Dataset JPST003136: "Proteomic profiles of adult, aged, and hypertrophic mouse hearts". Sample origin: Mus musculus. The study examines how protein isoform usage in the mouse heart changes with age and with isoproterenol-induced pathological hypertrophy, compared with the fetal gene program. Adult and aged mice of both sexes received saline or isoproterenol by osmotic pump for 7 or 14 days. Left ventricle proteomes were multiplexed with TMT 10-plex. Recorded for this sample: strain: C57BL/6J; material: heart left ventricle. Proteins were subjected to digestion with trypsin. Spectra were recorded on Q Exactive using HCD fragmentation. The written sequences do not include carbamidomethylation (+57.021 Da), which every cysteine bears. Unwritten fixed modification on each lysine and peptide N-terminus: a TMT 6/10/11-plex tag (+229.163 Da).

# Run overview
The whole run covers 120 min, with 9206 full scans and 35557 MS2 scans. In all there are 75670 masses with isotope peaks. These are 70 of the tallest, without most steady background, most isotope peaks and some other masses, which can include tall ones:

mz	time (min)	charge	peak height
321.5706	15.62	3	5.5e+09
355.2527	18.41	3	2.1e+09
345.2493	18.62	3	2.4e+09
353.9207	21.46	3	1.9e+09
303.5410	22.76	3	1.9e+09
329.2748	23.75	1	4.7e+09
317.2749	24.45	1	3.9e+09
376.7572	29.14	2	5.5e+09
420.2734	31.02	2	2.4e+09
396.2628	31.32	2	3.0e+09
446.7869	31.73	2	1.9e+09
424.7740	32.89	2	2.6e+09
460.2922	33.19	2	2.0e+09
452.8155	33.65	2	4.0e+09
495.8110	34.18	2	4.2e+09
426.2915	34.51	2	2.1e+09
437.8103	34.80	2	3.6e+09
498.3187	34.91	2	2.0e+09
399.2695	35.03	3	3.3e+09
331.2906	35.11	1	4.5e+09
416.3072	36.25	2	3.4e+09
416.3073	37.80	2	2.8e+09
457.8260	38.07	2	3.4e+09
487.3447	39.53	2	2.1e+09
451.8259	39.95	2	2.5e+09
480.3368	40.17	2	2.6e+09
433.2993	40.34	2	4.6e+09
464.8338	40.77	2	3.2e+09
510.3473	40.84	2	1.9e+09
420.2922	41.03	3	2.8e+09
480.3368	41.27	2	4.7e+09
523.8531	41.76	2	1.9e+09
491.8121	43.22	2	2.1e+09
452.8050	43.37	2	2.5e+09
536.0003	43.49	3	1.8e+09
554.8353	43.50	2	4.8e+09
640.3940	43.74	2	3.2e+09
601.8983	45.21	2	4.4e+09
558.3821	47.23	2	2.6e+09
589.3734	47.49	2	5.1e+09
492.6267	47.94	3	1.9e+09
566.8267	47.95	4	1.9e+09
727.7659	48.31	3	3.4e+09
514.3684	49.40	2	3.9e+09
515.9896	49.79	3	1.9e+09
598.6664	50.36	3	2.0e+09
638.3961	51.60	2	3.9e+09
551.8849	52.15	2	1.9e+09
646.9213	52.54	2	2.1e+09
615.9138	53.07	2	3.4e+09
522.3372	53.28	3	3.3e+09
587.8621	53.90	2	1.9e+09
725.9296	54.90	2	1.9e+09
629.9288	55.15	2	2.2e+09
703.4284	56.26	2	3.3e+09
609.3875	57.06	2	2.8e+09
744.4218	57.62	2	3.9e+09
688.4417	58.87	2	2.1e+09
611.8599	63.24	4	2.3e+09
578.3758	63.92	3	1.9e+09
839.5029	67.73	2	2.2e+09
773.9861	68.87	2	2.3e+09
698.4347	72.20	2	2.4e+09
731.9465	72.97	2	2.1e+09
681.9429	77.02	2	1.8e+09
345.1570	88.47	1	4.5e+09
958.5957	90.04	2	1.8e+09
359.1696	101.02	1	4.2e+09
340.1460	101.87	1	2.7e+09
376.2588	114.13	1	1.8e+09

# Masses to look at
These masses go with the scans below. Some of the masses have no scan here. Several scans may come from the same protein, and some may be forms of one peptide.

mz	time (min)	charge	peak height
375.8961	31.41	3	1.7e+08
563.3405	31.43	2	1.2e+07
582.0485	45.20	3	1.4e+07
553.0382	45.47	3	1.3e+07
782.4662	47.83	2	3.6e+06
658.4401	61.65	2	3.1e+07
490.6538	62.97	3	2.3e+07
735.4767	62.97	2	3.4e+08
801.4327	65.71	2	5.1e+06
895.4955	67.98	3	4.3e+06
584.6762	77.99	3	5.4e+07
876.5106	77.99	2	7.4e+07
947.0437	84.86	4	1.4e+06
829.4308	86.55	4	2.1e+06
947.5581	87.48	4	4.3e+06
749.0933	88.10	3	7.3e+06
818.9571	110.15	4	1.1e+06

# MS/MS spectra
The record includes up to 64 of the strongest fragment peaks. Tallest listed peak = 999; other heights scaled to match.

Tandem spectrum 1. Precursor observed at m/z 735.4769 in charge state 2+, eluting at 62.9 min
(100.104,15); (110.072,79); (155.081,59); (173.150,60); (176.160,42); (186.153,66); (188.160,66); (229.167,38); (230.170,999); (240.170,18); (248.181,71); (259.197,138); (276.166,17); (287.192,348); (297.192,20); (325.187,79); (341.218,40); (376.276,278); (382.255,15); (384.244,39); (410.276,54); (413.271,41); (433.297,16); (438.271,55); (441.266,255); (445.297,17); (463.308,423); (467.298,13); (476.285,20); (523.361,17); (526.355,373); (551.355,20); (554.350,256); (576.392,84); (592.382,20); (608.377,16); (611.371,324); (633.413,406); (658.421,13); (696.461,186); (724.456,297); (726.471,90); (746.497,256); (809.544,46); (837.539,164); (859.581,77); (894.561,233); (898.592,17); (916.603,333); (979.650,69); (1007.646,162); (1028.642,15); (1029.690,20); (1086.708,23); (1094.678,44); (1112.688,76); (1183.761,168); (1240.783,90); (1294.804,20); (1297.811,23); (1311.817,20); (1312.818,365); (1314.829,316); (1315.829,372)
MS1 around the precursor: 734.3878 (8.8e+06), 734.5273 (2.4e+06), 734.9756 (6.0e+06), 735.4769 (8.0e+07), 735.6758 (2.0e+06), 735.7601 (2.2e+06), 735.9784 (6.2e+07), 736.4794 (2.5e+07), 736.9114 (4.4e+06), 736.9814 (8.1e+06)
Fragment matches: 376.276 -> y1, 463.308 -> y2, 576.392 -> y3, 633.413 -> y4, 746.497 -> y5, 859.581 -> y6, 916.603 -> y7, 1029.690 -> y8, 1086.708 -> y9, 1183.761 -> y10, 592.382 -> y10++, 287.192 -> b1, 384.244 -> b2, 441.266 -> b3, 554.350 -> b4, 611.371 -> b5, 724.456 -> b6, 837.539 -> b7, 894.561 -> b8, 1007.646 -> b9, 1094.678 -> b10, 445.297 -> y2-H2O, 898.592 -> y7-H2O, 259.197 -> a1, 413.271 -> a3, 526.355 -> a4, 696.461 -> a6, 809.544 -> a7, 979.650 -> a9, 726.471 -> precursor-H2O++, 155.081 -> PG internal, 325.187 -> PGIG internal, 341.218 -> GIGL internal, 438.271 -> PGIGL internal, 551.355 -> PGIGLL internal, 230.170 -> intact tag
Candidate: GPGIGLLGISK, 0.99
Source protein: Acyl-coenzyme A thioesterase 2, mitochondrial (Acot2, Q9QYR9) (or a close relative)

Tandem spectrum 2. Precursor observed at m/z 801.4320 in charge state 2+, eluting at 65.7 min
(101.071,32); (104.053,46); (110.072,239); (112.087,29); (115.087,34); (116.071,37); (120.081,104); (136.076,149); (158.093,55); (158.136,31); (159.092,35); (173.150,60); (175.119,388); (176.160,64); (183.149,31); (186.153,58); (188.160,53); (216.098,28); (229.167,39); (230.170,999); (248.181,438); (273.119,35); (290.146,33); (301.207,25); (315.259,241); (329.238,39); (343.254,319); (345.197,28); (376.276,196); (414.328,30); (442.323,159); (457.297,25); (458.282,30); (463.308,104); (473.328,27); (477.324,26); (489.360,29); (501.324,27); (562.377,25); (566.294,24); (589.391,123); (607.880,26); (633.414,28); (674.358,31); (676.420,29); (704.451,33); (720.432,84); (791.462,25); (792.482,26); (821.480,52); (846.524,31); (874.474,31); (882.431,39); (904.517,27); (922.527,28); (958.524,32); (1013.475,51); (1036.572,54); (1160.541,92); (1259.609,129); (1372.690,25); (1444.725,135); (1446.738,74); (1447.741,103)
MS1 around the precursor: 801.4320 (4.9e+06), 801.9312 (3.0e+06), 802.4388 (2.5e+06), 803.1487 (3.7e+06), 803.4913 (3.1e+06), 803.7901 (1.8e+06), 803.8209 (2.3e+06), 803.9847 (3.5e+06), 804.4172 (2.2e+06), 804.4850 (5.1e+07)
Fragment matches: 175.119 -> y1, 290.146 -> y2, 566.294 -> y4, 882.431 -> y7, 1013.475 -> y8, 1160.541 -> y9, 1259.609 -> y10, 343.254 -> b1, 442.323 -> b2, 589.391 -> b3, 720.432 -> b4, 821.480 -> b5, 922.527 -> b6, 1036.572 -> b7, 158.093 -> y1-NH3, 273.119 -> y2-NH3, 904.517 -> b6-H2O, 315.259 -> a1, 414.328 -> a2, 104.053 -> immonium M, 112.087 -> immonium R-NH3, 120.081 -> immonium F, 136.076 -> immonium Y, 230.170 -> intact tag
Candidate: IVFMTTNYIDR, 0.99
Source protein: Mitochondrial chaperone BCS1 (Bcs1l, Q9CZP5)

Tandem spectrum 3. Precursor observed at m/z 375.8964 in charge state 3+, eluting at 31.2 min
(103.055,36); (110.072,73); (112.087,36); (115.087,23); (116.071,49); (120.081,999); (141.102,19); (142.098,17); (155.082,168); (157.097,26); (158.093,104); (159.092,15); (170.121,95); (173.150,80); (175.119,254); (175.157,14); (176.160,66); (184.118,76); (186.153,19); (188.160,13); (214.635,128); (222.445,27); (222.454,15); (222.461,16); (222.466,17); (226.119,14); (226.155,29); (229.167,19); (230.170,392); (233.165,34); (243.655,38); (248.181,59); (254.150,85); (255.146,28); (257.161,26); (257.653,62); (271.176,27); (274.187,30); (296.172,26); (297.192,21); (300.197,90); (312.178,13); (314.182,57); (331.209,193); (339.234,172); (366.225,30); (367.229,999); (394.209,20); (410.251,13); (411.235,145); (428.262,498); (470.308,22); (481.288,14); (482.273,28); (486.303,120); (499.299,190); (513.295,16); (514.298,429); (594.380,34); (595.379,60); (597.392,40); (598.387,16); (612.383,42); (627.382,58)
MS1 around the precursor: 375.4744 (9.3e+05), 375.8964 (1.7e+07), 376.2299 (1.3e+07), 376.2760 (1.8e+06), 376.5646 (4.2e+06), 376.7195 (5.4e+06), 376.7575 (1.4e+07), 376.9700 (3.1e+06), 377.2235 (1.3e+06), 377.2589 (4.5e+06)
Fragment matches: 175.119 -> y1, 274.187 -> y2, 331.209 -> y3, 428.262 -> y4, 214.635 -> y4++, 499.299 -> y5, 612.383 -> y6, 367.229 -> b1, 184.118 -> b1++, 514.298 -> b2, 257.653 -> b2++, 627.382 -> b3, 158.093 -> y1-NH3, 257.161 -> y2-NH3, 314.182 -> y3-NH3, 410.251 -> y4-H2O, 411.235 -> y4-NH3, 482.273 -> y5-NH3, 339.234 -> a1, 486.303 -> a2, 155.082 -> PG internal, 157.097 -> GV internal, 226.119 -> APG internal, 254.150 -> PGV internal, 110.072 -> immonium H, 112.087 -> immonium R-NH3, 120.081 -> immonium F, 230.170 -> intact tag
Candidate: HFLAPGVR, 0.99
Source protein: Acyl-coenzyme A thioesterase 2, mitochondrial (Acot2, Q9QYR9) (or a close relative)

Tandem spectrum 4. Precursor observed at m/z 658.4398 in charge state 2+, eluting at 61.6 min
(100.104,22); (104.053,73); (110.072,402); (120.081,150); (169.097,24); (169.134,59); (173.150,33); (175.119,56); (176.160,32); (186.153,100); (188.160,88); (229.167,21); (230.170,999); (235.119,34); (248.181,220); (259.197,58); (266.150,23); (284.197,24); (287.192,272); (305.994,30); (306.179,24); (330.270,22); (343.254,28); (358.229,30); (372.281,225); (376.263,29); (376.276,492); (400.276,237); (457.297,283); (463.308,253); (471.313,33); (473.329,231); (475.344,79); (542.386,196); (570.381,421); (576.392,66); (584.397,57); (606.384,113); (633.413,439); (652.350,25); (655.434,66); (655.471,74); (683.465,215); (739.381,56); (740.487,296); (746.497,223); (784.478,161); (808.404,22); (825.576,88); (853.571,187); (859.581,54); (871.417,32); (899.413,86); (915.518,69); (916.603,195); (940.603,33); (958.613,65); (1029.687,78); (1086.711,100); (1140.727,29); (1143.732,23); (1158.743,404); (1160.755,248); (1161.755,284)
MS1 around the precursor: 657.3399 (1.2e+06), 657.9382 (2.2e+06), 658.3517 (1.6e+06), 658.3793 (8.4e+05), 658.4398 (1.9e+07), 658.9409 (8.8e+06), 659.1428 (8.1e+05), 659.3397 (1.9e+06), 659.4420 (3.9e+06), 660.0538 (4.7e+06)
Compared with scan 1, the neutral mass is about 154.07 Da lighter. Shared peaks include scan 1's y1, y2, y3, y4, y5, y6, y7 and y8. Moved by the same mass: scan 1's b4 to 400.276 (b2 here), b5 to 457.297 (b3 here), b6 to 570.381 (b4 here), b7 to 683.465 (b5 here), b8 to 740.487 (b6 here).
Fragment matches: 376.276 -> y1, 463.308 -> y2, 576.392 -> y3, 633.413 -> y4, 746.497 -> y5, 859.581 -> y6, 916.603 -> y7, 1029.687 -> y8, 287.192 -> b1, 400.276 -> b2, 457.297 -> b3, 570.381 -> b4, 683.465 -> b5, 740.487 -> b6, 853.571 -> b7, 940.603 -> b8, 259.197 -> a1, 372.281 -> a2, 542.386 -> a4, 655.471 -> a5, 825.576 -> a7, 284.197 -> IGL internal, 230.170 -> intact tag
Candidate: GIGLLGISK, 0.99
Source protein: Acyl-coenzyme A thioesterase 2, mitochondrial (Acot2, Q9QYR9) (or a close relative)

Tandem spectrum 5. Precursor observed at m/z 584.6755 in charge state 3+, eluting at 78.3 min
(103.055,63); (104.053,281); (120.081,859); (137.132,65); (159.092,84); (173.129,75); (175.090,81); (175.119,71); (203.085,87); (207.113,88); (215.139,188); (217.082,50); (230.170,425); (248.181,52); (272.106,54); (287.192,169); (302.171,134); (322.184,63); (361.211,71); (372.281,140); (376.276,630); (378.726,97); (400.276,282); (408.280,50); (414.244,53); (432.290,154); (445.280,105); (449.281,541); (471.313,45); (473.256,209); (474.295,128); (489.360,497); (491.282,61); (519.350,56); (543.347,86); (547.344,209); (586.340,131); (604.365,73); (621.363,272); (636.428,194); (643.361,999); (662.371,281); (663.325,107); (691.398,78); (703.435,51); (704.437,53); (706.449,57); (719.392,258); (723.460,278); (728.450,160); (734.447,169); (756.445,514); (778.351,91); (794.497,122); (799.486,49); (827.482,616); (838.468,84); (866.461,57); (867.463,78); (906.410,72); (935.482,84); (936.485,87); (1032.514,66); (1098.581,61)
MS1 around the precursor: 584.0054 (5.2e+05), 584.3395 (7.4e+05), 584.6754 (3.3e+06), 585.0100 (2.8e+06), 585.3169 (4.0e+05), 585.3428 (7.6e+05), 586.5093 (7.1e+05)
Fragment matches: 376.276 -> y1, 489.360 -> y2, 636.428 -> y3, 723.460 -> y4, 794.497 -> y5, 287.192 -> b1, 473.256 -> b3, 586.340 -> b4, 643.361 -> b5, 756.445 -> b6, 827.482 -> b7, 1098.581 -> b10-H2O, 728.450 -> a6, 799.486 -> a7, 175.090 -> AM-CO internal, 203.085 -> AM internal, 104.053 -> immonium M, 120.081 -> immonium F, 230.170 -> intact tag
Candidate: GGELGLAMASFLK, 0.99
Source protein: Acyl-coenzyme A thioesterase 2, mitochondrial (Acot2, Q9QYR9) (or a close relative)

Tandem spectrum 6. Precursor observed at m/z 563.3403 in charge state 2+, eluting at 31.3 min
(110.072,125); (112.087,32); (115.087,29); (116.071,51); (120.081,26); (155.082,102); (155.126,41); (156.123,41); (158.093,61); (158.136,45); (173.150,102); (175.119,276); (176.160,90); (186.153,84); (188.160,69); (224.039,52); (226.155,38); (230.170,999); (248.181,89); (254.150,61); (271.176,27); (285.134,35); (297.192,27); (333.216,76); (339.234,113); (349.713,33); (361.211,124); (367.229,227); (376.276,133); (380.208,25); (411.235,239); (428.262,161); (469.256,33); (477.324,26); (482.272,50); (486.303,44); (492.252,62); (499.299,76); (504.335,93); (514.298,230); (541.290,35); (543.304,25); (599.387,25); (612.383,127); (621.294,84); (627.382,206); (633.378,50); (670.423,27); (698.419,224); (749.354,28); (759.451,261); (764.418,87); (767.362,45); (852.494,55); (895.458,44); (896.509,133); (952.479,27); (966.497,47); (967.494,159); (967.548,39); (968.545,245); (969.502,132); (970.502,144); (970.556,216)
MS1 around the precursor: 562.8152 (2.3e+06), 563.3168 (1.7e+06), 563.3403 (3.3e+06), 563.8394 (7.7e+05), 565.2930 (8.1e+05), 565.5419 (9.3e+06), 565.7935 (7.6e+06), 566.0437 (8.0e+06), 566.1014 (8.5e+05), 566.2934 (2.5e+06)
Same neutral mass as scan 3, in a different charge state and at about the same time. The peaks in common include that scan's b1, b2, b3, y1, y4, y5 and y6.
Fragment matches: 175.119 -> y1, 428.262 -> y4, 499.299 -> y5, 612.383 -> y6, 759.451 -> y7, 367.229 -> b1, 514.298 -> b2, 627.382 -> b3, 698.419 -> b4, 349.713 -> b4++, 852.494 -> b6, 158.093 -> y1-NH3, 411.235 -> y4-NH3, 482.272 -> y5-NH3, 339.234 -> a1, 486.303 -> a2, 599.387 -> a3, 670.423 -> a4, 254.150 -> PGV internal, 110.072 -> immonium H, 112.087 -> immonium R-NH3, 120.081 -> immonium F, 230.170 -> intact tag
Candidate: HFLAPGVR, 0.99
Source protein: Acyl-coenzyme A thioesterase 2, mitochondrial (Acot2, Q9QYR9) (or a close relative)

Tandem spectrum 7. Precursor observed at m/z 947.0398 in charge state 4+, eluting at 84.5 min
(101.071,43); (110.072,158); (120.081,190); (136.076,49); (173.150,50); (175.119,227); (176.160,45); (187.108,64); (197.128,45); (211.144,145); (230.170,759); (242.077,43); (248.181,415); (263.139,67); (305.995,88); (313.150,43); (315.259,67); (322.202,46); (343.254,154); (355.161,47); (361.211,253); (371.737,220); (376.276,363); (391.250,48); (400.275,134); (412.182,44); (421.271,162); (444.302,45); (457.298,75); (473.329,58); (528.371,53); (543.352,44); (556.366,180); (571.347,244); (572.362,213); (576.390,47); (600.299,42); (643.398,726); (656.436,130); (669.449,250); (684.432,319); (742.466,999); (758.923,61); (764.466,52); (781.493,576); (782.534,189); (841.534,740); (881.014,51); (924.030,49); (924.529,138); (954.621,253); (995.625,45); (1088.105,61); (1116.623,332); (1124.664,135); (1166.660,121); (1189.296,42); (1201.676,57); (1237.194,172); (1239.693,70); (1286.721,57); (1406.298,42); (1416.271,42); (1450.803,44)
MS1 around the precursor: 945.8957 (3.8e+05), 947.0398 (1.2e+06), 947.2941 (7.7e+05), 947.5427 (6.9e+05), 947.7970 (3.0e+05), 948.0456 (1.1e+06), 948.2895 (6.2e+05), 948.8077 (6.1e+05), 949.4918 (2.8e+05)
Fragment matches: 175.119 -> y1, 781.493 -> y7, 391.250 -> y7++, 995.625 -> y9, 1124.664 -> y10, 1239.693 -> y11, 924.030 -> y14++, 1088.105 -> y17++, 1116.623 -> y18++, 1201.676 -> y20++, 1237.194 -> y21++, 1286.721 -> y22++, 1416.271 -> y25++, 400.275 -> b2, 572.362 -> b4, 643.398 -> b5, 742.466 -> b6, 841.534 -> b7, 954.621 -> b8, 764.466 -> y7-NH3, 473.329 -> a3, 187.108 -> SV internal, 197.128 -> PV internal, 211.144 -> IP internal, 136.076 -> immonium Y, 230.170 -> intact tag
Candidate: GITAAVVIN(+0.98)GSVAAVGNTISYKDETIPPVSLLR, 0.90
Source protein: Acyl-coenzyme A thioesterase 2, mitochondrial (Acot2, Q9QYR9)

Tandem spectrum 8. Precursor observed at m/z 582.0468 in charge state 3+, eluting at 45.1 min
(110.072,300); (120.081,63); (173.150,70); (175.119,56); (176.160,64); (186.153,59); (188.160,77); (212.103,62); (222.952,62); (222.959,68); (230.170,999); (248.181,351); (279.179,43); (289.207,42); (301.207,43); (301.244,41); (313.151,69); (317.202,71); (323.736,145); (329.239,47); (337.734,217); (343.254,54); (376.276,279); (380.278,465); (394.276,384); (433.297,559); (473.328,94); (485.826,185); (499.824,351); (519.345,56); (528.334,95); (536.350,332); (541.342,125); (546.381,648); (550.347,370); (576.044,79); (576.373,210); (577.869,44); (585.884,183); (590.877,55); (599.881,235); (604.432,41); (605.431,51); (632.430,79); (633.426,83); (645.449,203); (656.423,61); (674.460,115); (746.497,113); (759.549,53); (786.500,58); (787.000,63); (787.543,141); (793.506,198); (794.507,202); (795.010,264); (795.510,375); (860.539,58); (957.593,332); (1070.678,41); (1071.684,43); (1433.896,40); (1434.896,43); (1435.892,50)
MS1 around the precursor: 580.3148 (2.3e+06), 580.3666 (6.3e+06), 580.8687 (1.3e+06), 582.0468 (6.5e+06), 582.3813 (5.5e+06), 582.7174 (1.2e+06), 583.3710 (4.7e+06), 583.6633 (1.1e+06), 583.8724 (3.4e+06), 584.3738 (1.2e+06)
Fragment matches: 376.276 -> y1, 433.297 -> y2, 546.381 -> y3, 645.449 -> y4, 746.497 -> y5, 860.539 -> y6, 957.593 -> y7, 1070.678 -> y8, 317.202 -> b1, 674.460 -> b2, 337.734 -> b2++, 787.543 -> b3, 394.276 -> b3++, 499.824 -> b5++, 550.347 -> b6++, 599.881 -> b7++, 656.423 -> b8++, 541.342 -> b6-H2O++, 590.877 -> b7-H2O++, 289.207 -> a1, 759.549 -> a3, 576.044 -> precursor-H2O+++, 576.373 -> precursor-NH3+++, 212.103 -> PN internal, 313.151 -> PNT internal, 230.170 -> intact tag, 1071.684 -> y8 M+1
Candidate: SKLPNTVLGK, 0.99
Source protein: EH domain-containing protein 1 (Ehd1, Q9WVK4)

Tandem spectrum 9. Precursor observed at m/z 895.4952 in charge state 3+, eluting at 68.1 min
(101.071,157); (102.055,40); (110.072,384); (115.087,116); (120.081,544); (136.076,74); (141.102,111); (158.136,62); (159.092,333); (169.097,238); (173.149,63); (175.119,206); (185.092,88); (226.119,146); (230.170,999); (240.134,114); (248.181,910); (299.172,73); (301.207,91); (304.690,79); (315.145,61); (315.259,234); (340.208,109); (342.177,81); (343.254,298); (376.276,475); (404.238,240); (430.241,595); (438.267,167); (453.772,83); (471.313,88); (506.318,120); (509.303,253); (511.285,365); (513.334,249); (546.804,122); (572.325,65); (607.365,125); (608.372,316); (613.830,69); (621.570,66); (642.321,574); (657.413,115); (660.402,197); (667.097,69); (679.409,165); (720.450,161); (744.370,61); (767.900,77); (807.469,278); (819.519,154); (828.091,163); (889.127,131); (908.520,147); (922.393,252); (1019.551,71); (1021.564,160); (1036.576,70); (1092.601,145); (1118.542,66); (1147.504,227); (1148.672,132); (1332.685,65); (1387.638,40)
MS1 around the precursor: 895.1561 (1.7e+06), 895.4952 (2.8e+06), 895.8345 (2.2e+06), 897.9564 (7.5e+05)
Fragment matches: 376.276 -> y1, 513.334 -> y2, 660.402 -> y3, 908.520 -> y5, 1036.576 -> y6, 301.207 -> b1, 438.267 -> b2, 509.303 -> b3, 608.372 -> b4, 304.690 -> b4++, 679.409 -> b5, 340.208 -> b5++, 807.469 -> b6, 404.238 -> b6++, 453.772 -> b7++, 1021.564 -> b8, 511.285 -> b8++, 1092.601 -> b9, 546.804 -> b9++, 767.900 -> b12++, 1019.551 -> y6-NH3, 299.172 -> VAQ internal, 315.145 -> WQ internal, 101.071 -> immonium Q, 110.072 -> immonium H, 120.081 -> immonium F, 159.092 -> immonium W, 230.170 -> intact tag
Candidate: AHAVAQVDAWQQLQTFFHK as its M+1 isotope, 0.99
Source protein: Acyl-coenzyme A thioesterase 2, mitochondrial (Acot2, Q9QYR9)

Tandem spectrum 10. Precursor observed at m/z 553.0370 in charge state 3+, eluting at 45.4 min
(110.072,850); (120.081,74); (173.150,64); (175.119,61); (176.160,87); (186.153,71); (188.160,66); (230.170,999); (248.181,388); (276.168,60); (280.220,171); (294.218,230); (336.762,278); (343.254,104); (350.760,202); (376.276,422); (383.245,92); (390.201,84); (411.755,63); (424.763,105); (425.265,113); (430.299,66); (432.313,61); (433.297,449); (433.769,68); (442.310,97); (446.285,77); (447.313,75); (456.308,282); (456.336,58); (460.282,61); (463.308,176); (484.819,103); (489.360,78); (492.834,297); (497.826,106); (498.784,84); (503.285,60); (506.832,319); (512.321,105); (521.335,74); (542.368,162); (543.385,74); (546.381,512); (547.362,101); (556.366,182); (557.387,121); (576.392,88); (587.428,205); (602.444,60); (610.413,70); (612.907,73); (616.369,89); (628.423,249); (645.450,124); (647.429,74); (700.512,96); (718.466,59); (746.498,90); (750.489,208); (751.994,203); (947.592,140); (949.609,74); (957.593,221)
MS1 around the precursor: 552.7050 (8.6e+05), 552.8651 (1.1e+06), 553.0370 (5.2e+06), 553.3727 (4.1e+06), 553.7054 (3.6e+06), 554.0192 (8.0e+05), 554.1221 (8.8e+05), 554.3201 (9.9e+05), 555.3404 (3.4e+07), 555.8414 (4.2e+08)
Against scan 8, the neutral mass is about 87.03 Da lighter. Shared peaks include scan 8's y1, y2, y3, y4, y5 and y7. Shifted by that mass, divided by the ion's charge: scan 8's b2 to 587.428 (b1 here), b2++ to 294.218 (b1++ here), b3 to 700.512 (b2 here), b3++ to 350.760 (b2++ here), b5++ to 456.308 (b4++ here).
Fragment matches: 376.276 -> y1, 433.297 -> y2, 546.381 -> y3, 645.450 -> y4, 746.498 -> y5, 957.593 -> y7, 587.428 -> b1, 294.218 -> b1++, 700.512 -> b2, 350.760 -> b2++, 456.308 -> b4++, 506.832 -> b5++, 556.366 -> b6++, 612.907 -> b7++, 628.423 -> y4-NH3, 497.826 -> b5-H2O++, 547.362 -> precursor-NH3+++, 230.170 -> intact tag
Candidate: KLPNTVLGK, 0.99
Source protein: EH domain-containing protein 1 (Ehd1, Q9WVK4)

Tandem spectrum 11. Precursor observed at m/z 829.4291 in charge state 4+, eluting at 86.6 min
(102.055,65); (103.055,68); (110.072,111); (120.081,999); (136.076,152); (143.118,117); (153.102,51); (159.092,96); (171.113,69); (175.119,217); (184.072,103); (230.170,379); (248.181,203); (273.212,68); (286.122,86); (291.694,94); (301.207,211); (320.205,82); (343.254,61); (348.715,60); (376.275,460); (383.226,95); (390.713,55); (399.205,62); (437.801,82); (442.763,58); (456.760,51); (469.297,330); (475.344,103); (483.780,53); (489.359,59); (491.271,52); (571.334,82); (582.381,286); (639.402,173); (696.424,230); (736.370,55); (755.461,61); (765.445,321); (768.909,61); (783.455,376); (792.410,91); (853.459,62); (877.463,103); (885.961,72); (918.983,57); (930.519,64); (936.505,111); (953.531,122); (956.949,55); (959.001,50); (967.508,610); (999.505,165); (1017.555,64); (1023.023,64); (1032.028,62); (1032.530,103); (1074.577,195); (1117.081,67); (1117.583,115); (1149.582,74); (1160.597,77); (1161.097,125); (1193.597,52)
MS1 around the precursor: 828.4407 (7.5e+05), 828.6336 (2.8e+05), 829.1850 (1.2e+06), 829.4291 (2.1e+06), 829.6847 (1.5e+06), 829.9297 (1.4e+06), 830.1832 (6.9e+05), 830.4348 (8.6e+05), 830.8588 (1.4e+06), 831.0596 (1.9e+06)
Fragment matches: 175.119 -> y1, 571.334 -> y4, 953.531 -> y7, 792.410 -> y12++, 877.463 -> y14++, 999.505 -> y16++, 301.207 -> b1, 469.297 -> b3, 582.381 -> b4, 639.402 -> b5, 696.424 -> b6, 783.455 -> b7, 930.519 -> b8, 1017.555 -> b9, 1074.577 -> b10, 936.505 -> y7-NH3, 967.508 -> y16-CH4SO++, 765.445 -> b7-H2O, 273.212 -> a1, 755.461 -> a7, 143.118 -> LG-CO internal, 171.113 -> LG internal, 102.055 -> immonium E, 120.081 -> immonium F, 159.092 -> immonium W, 230.170 -> intact tag
Candidate: APALGGSFSGLEPM(+15.99)GLLWAMEPERPLWR as its M+1 isotope, 0.98
Source protein: Acyl-coenzyme A thioesterase 2, mitochondrial (Acot2, Q9QYR9)

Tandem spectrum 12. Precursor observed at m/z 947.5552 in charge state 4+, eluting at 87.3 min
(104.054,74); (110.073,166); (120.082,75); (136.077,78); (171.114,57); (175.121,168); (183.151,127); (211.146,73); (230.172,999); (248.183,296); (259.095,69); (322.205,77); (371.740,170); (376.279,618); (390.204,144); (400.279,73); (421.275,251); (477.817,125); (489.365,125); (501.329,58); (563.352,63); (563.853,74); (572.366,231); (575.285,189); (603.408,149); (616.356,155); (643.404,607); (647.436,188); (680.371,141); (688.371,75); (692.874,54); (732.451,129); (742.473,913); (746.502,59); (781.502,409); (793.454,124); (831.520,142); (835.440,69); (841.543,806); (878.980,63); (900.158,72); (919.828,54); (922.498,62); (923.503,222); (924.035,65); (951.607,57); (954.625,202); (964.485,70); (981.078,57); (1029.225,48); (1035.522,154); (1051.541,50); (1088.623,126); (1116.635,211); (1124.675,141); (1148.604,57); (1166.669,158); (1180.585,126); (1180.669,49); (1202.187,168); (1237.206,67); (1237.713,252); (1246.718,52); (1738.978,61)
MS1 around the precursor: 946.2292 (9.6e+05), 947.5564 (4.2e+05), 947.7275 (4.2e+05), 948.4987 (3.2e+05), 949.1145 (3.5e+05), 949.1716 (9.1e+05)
Fragment matches: 175.121 -> y1, 781.502 -> y7, 1124.675 -> y10, 924.035 -> y14++, 616.356 -> y14+++, 1116.635 -> y18++, 1237.206 -> y21++, 1166.669 -> y32+++, 400.279 -> b2, 501.329 -> b3, 572.366 -> b4, 643.404 -> b5, 742.473 -> b6, 841.543 -> b7, 954.625 -> b8, 136.077 -> immonium Y, 230.172 -> intact tag, 1237.713 -> y21++ M+1
Candidate: GITAAVVINGSVAAVGNTISYKDETIPPVSLLR as its M+3 isotope, 0.85
Source protein: Acyl-coenzyme A thioesterase 2, mitochondrial (Acot2, Q9QYR9)

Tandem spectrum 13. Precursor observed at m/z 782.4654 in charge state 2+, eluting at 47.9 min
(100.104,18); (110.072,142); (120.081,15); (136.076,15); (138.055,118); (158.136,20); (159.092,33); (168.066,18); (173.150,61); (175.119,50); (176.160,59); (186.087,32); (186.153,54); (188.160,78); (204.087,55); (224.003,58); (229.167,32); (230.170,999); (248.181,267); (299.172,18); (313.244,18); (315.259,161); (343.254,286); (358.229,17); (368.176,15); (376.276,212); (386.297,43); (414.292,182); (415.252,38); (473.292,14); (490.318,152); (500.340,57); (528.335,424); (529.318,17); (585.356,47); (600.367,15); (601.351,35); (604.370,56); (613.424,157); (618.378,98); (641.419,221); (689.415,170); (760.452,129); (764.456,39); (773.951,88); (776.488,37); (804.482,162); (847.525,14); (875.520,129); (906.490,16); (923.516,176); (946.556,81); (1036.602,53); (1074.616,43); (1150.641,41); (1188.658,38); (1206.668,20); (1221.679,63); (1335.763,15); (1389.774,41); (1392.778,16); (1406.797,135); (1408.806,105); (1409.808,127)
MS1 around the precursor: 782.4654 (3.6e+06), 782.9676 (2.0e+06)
Fragment matches: 376.276 -> y1, 490.318 -> y2, 618.378 -> y3, 689.415 -> y4, 760.452 -> y5, 923.516 -> y6, 1036.602 -> y7, 1150.641 -> y8, 1221.679 -> y9, 343.254 -> b1, 414.292 -> b2, 528.335 -> b3, 641.419 -> b4, 804.482 -> b5, 875.520 -> b6, 946.556 -> b7, 1074.616 -> b8, 1188.658 -> b9, 473.292 -> y2-NH3, 600.367 -> y3-H2O, 601.351 -> y3-NH3, 906.490 -> y6-NH3, 315.259 -> a1, 386.297 -> a2, 500.340 -> a3, 613.424 -> a4, 776.488 -> a5, 847.525 -> a6, 773.951 -> precursor-NH3++, 186.087 -> AN internal, 299.172 -> ANI internal, 136.076 -> immonium Y, 230.170 -> intact tag
Candidate: LANIYAAQNK, 0.99
Source protein: Tetratricopeptide repeat protein 19, mitochondrial (Ttc19, Q8CC21)

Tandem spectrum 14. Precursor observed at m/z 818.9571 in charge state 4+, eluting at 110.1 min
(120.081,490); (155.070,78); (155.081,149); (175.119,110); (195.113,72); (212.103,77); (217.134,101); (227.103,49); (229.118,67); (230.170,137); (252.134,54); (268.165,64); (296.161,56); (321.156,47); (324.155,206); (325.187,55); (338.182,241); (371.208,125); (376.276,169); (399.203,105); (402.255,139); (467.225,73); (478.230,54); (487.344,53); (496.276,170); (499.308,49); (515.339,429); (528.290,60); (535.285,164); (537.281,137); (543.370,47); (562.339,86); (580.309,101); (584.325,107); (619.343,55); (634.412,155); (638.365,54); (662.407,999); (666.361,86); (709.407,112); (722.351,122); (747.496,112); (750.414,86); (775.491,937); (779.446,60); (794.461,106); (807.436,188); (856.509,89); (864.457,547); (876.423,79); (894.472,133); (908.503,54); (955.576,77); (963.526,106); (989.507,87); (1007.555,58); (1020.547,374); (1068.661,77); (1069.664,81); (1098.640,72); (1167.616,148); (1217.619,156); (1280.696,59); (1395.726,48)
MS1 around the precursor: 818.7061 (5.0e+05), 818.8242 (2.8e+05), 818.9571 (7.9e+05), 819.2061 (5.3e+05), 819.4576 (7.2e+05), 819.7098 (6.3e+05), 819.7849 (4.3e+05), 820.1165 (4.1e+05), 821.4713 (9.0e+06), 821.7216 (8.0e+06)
Fragment matches: 175.119 -> y1, 338.182 -> y2, 467.225 -> y3, 580.309 -> y4, 750.414 -> y6, 807.436 -> y7, 864.457 -> y8, 963.526 -> y9, 1020.547 -> y10, 1167.616 -> y11, 1280.696 -> y12, 1395.726 -> y13, 402.255 -> b2, 515.339 -> b3, 662.407 -> b4, 775.491 -> b5, 1098.640 -> b8, 321.156 -> y2-NH3, 487.344 -> a3, 634.412 -> a4, 747.496 -> a5, 155.081 -> PG internal, 195.113 -> PP internal, 227.103 -> PE internal, 229.118 -> ID internal, 252.134 -> PGP internal, 268.165 -> PGI internal, 324.155 -> PPE internal, 399.203 -> PGPF internal, 478.230 -> PPEPG internal, 496.276 -> PGIID internal, 120.081 -> immonium F, 230.170 -> intact tag
Candidate: ATLFLPPEPGPFPGIIDLFGVGGGLLEYR as its M+1 isotope, 0.99
Source protein: Acyl-coenzyme A thioesterase 2, mitochondrial (Acot2, Q9QYR9) (or a close relative)

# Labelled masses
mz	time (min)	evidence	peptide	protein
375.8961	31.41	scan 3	HFLAPGVR	Acot2 (or a close relative)
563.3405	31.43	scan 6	HFLAPGVR	Acot2 (or a close relative)
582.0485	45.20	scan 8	SKLPNTVLGK	Ehd1
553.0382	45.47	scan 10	KLPNTVLGK	Ehd1
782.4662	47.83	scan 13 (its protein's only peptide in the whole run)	LANIYAAQNK	Ttc19 (rests on one peptide)
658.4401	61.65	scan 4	GIGLLGISK	Acot2 (or a close relative)
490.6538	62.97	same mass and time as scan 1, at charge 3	GPGIGLLGISK	Acot2 (or a close relative)
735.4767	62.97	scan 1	GPGIGLLGISK	Acot2 (or a close relative)
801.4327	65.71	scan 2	IVFMTTNYIDR	Bcs1l
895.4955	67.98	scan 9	AHAVAQVDAWQQLQTFFHK as its M+1 isotope	Acot2
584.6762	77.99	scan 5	GGELGLAMASFLK	Acot2 (or a close relative)
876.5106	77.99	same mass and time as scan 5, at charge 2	GGELGLAMASFLK	Acot2 (or a close relative)
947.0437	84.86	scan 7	GITAAVVIN(+0.98)GSVAAVGNTISYKDETIPPVSLLR	Acot2
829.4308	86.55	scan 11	APALGGSFSGLEPM(+15.99)GLLWAMEPERPLWR as its M+1 isotope	Acot2
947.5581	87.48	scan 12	GITAAVVINGSVAAVGNTISYKDETIPPVSLLR as its M+3 isotope	Acot2
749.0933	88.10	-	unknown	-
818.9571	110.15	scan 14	ATLFLPPEPGPFPGIIDLFGVGGGLLEYR as its M+1 isotope	Acot2 (or a close relative)

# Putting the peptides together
- Scans 1, 3, 4, 5, 6, 7, 9, 11, 12 and 14: 8 peptides of Acyl-coenzyme A thioesterase 2, mitochondrial (Acot2, Q9QYR9). These scans cover residues 106-133, 169-176, 187-215, 264-320 and 429-447 of its 453 residues. 5 of the peptides could also come from a close relative.
- Scans 8 and 10: 2 peptides of EH domain-containing protein 1 (Ehd1, Q9WVK4). These scans cover residues 474-483 of its 534 residues.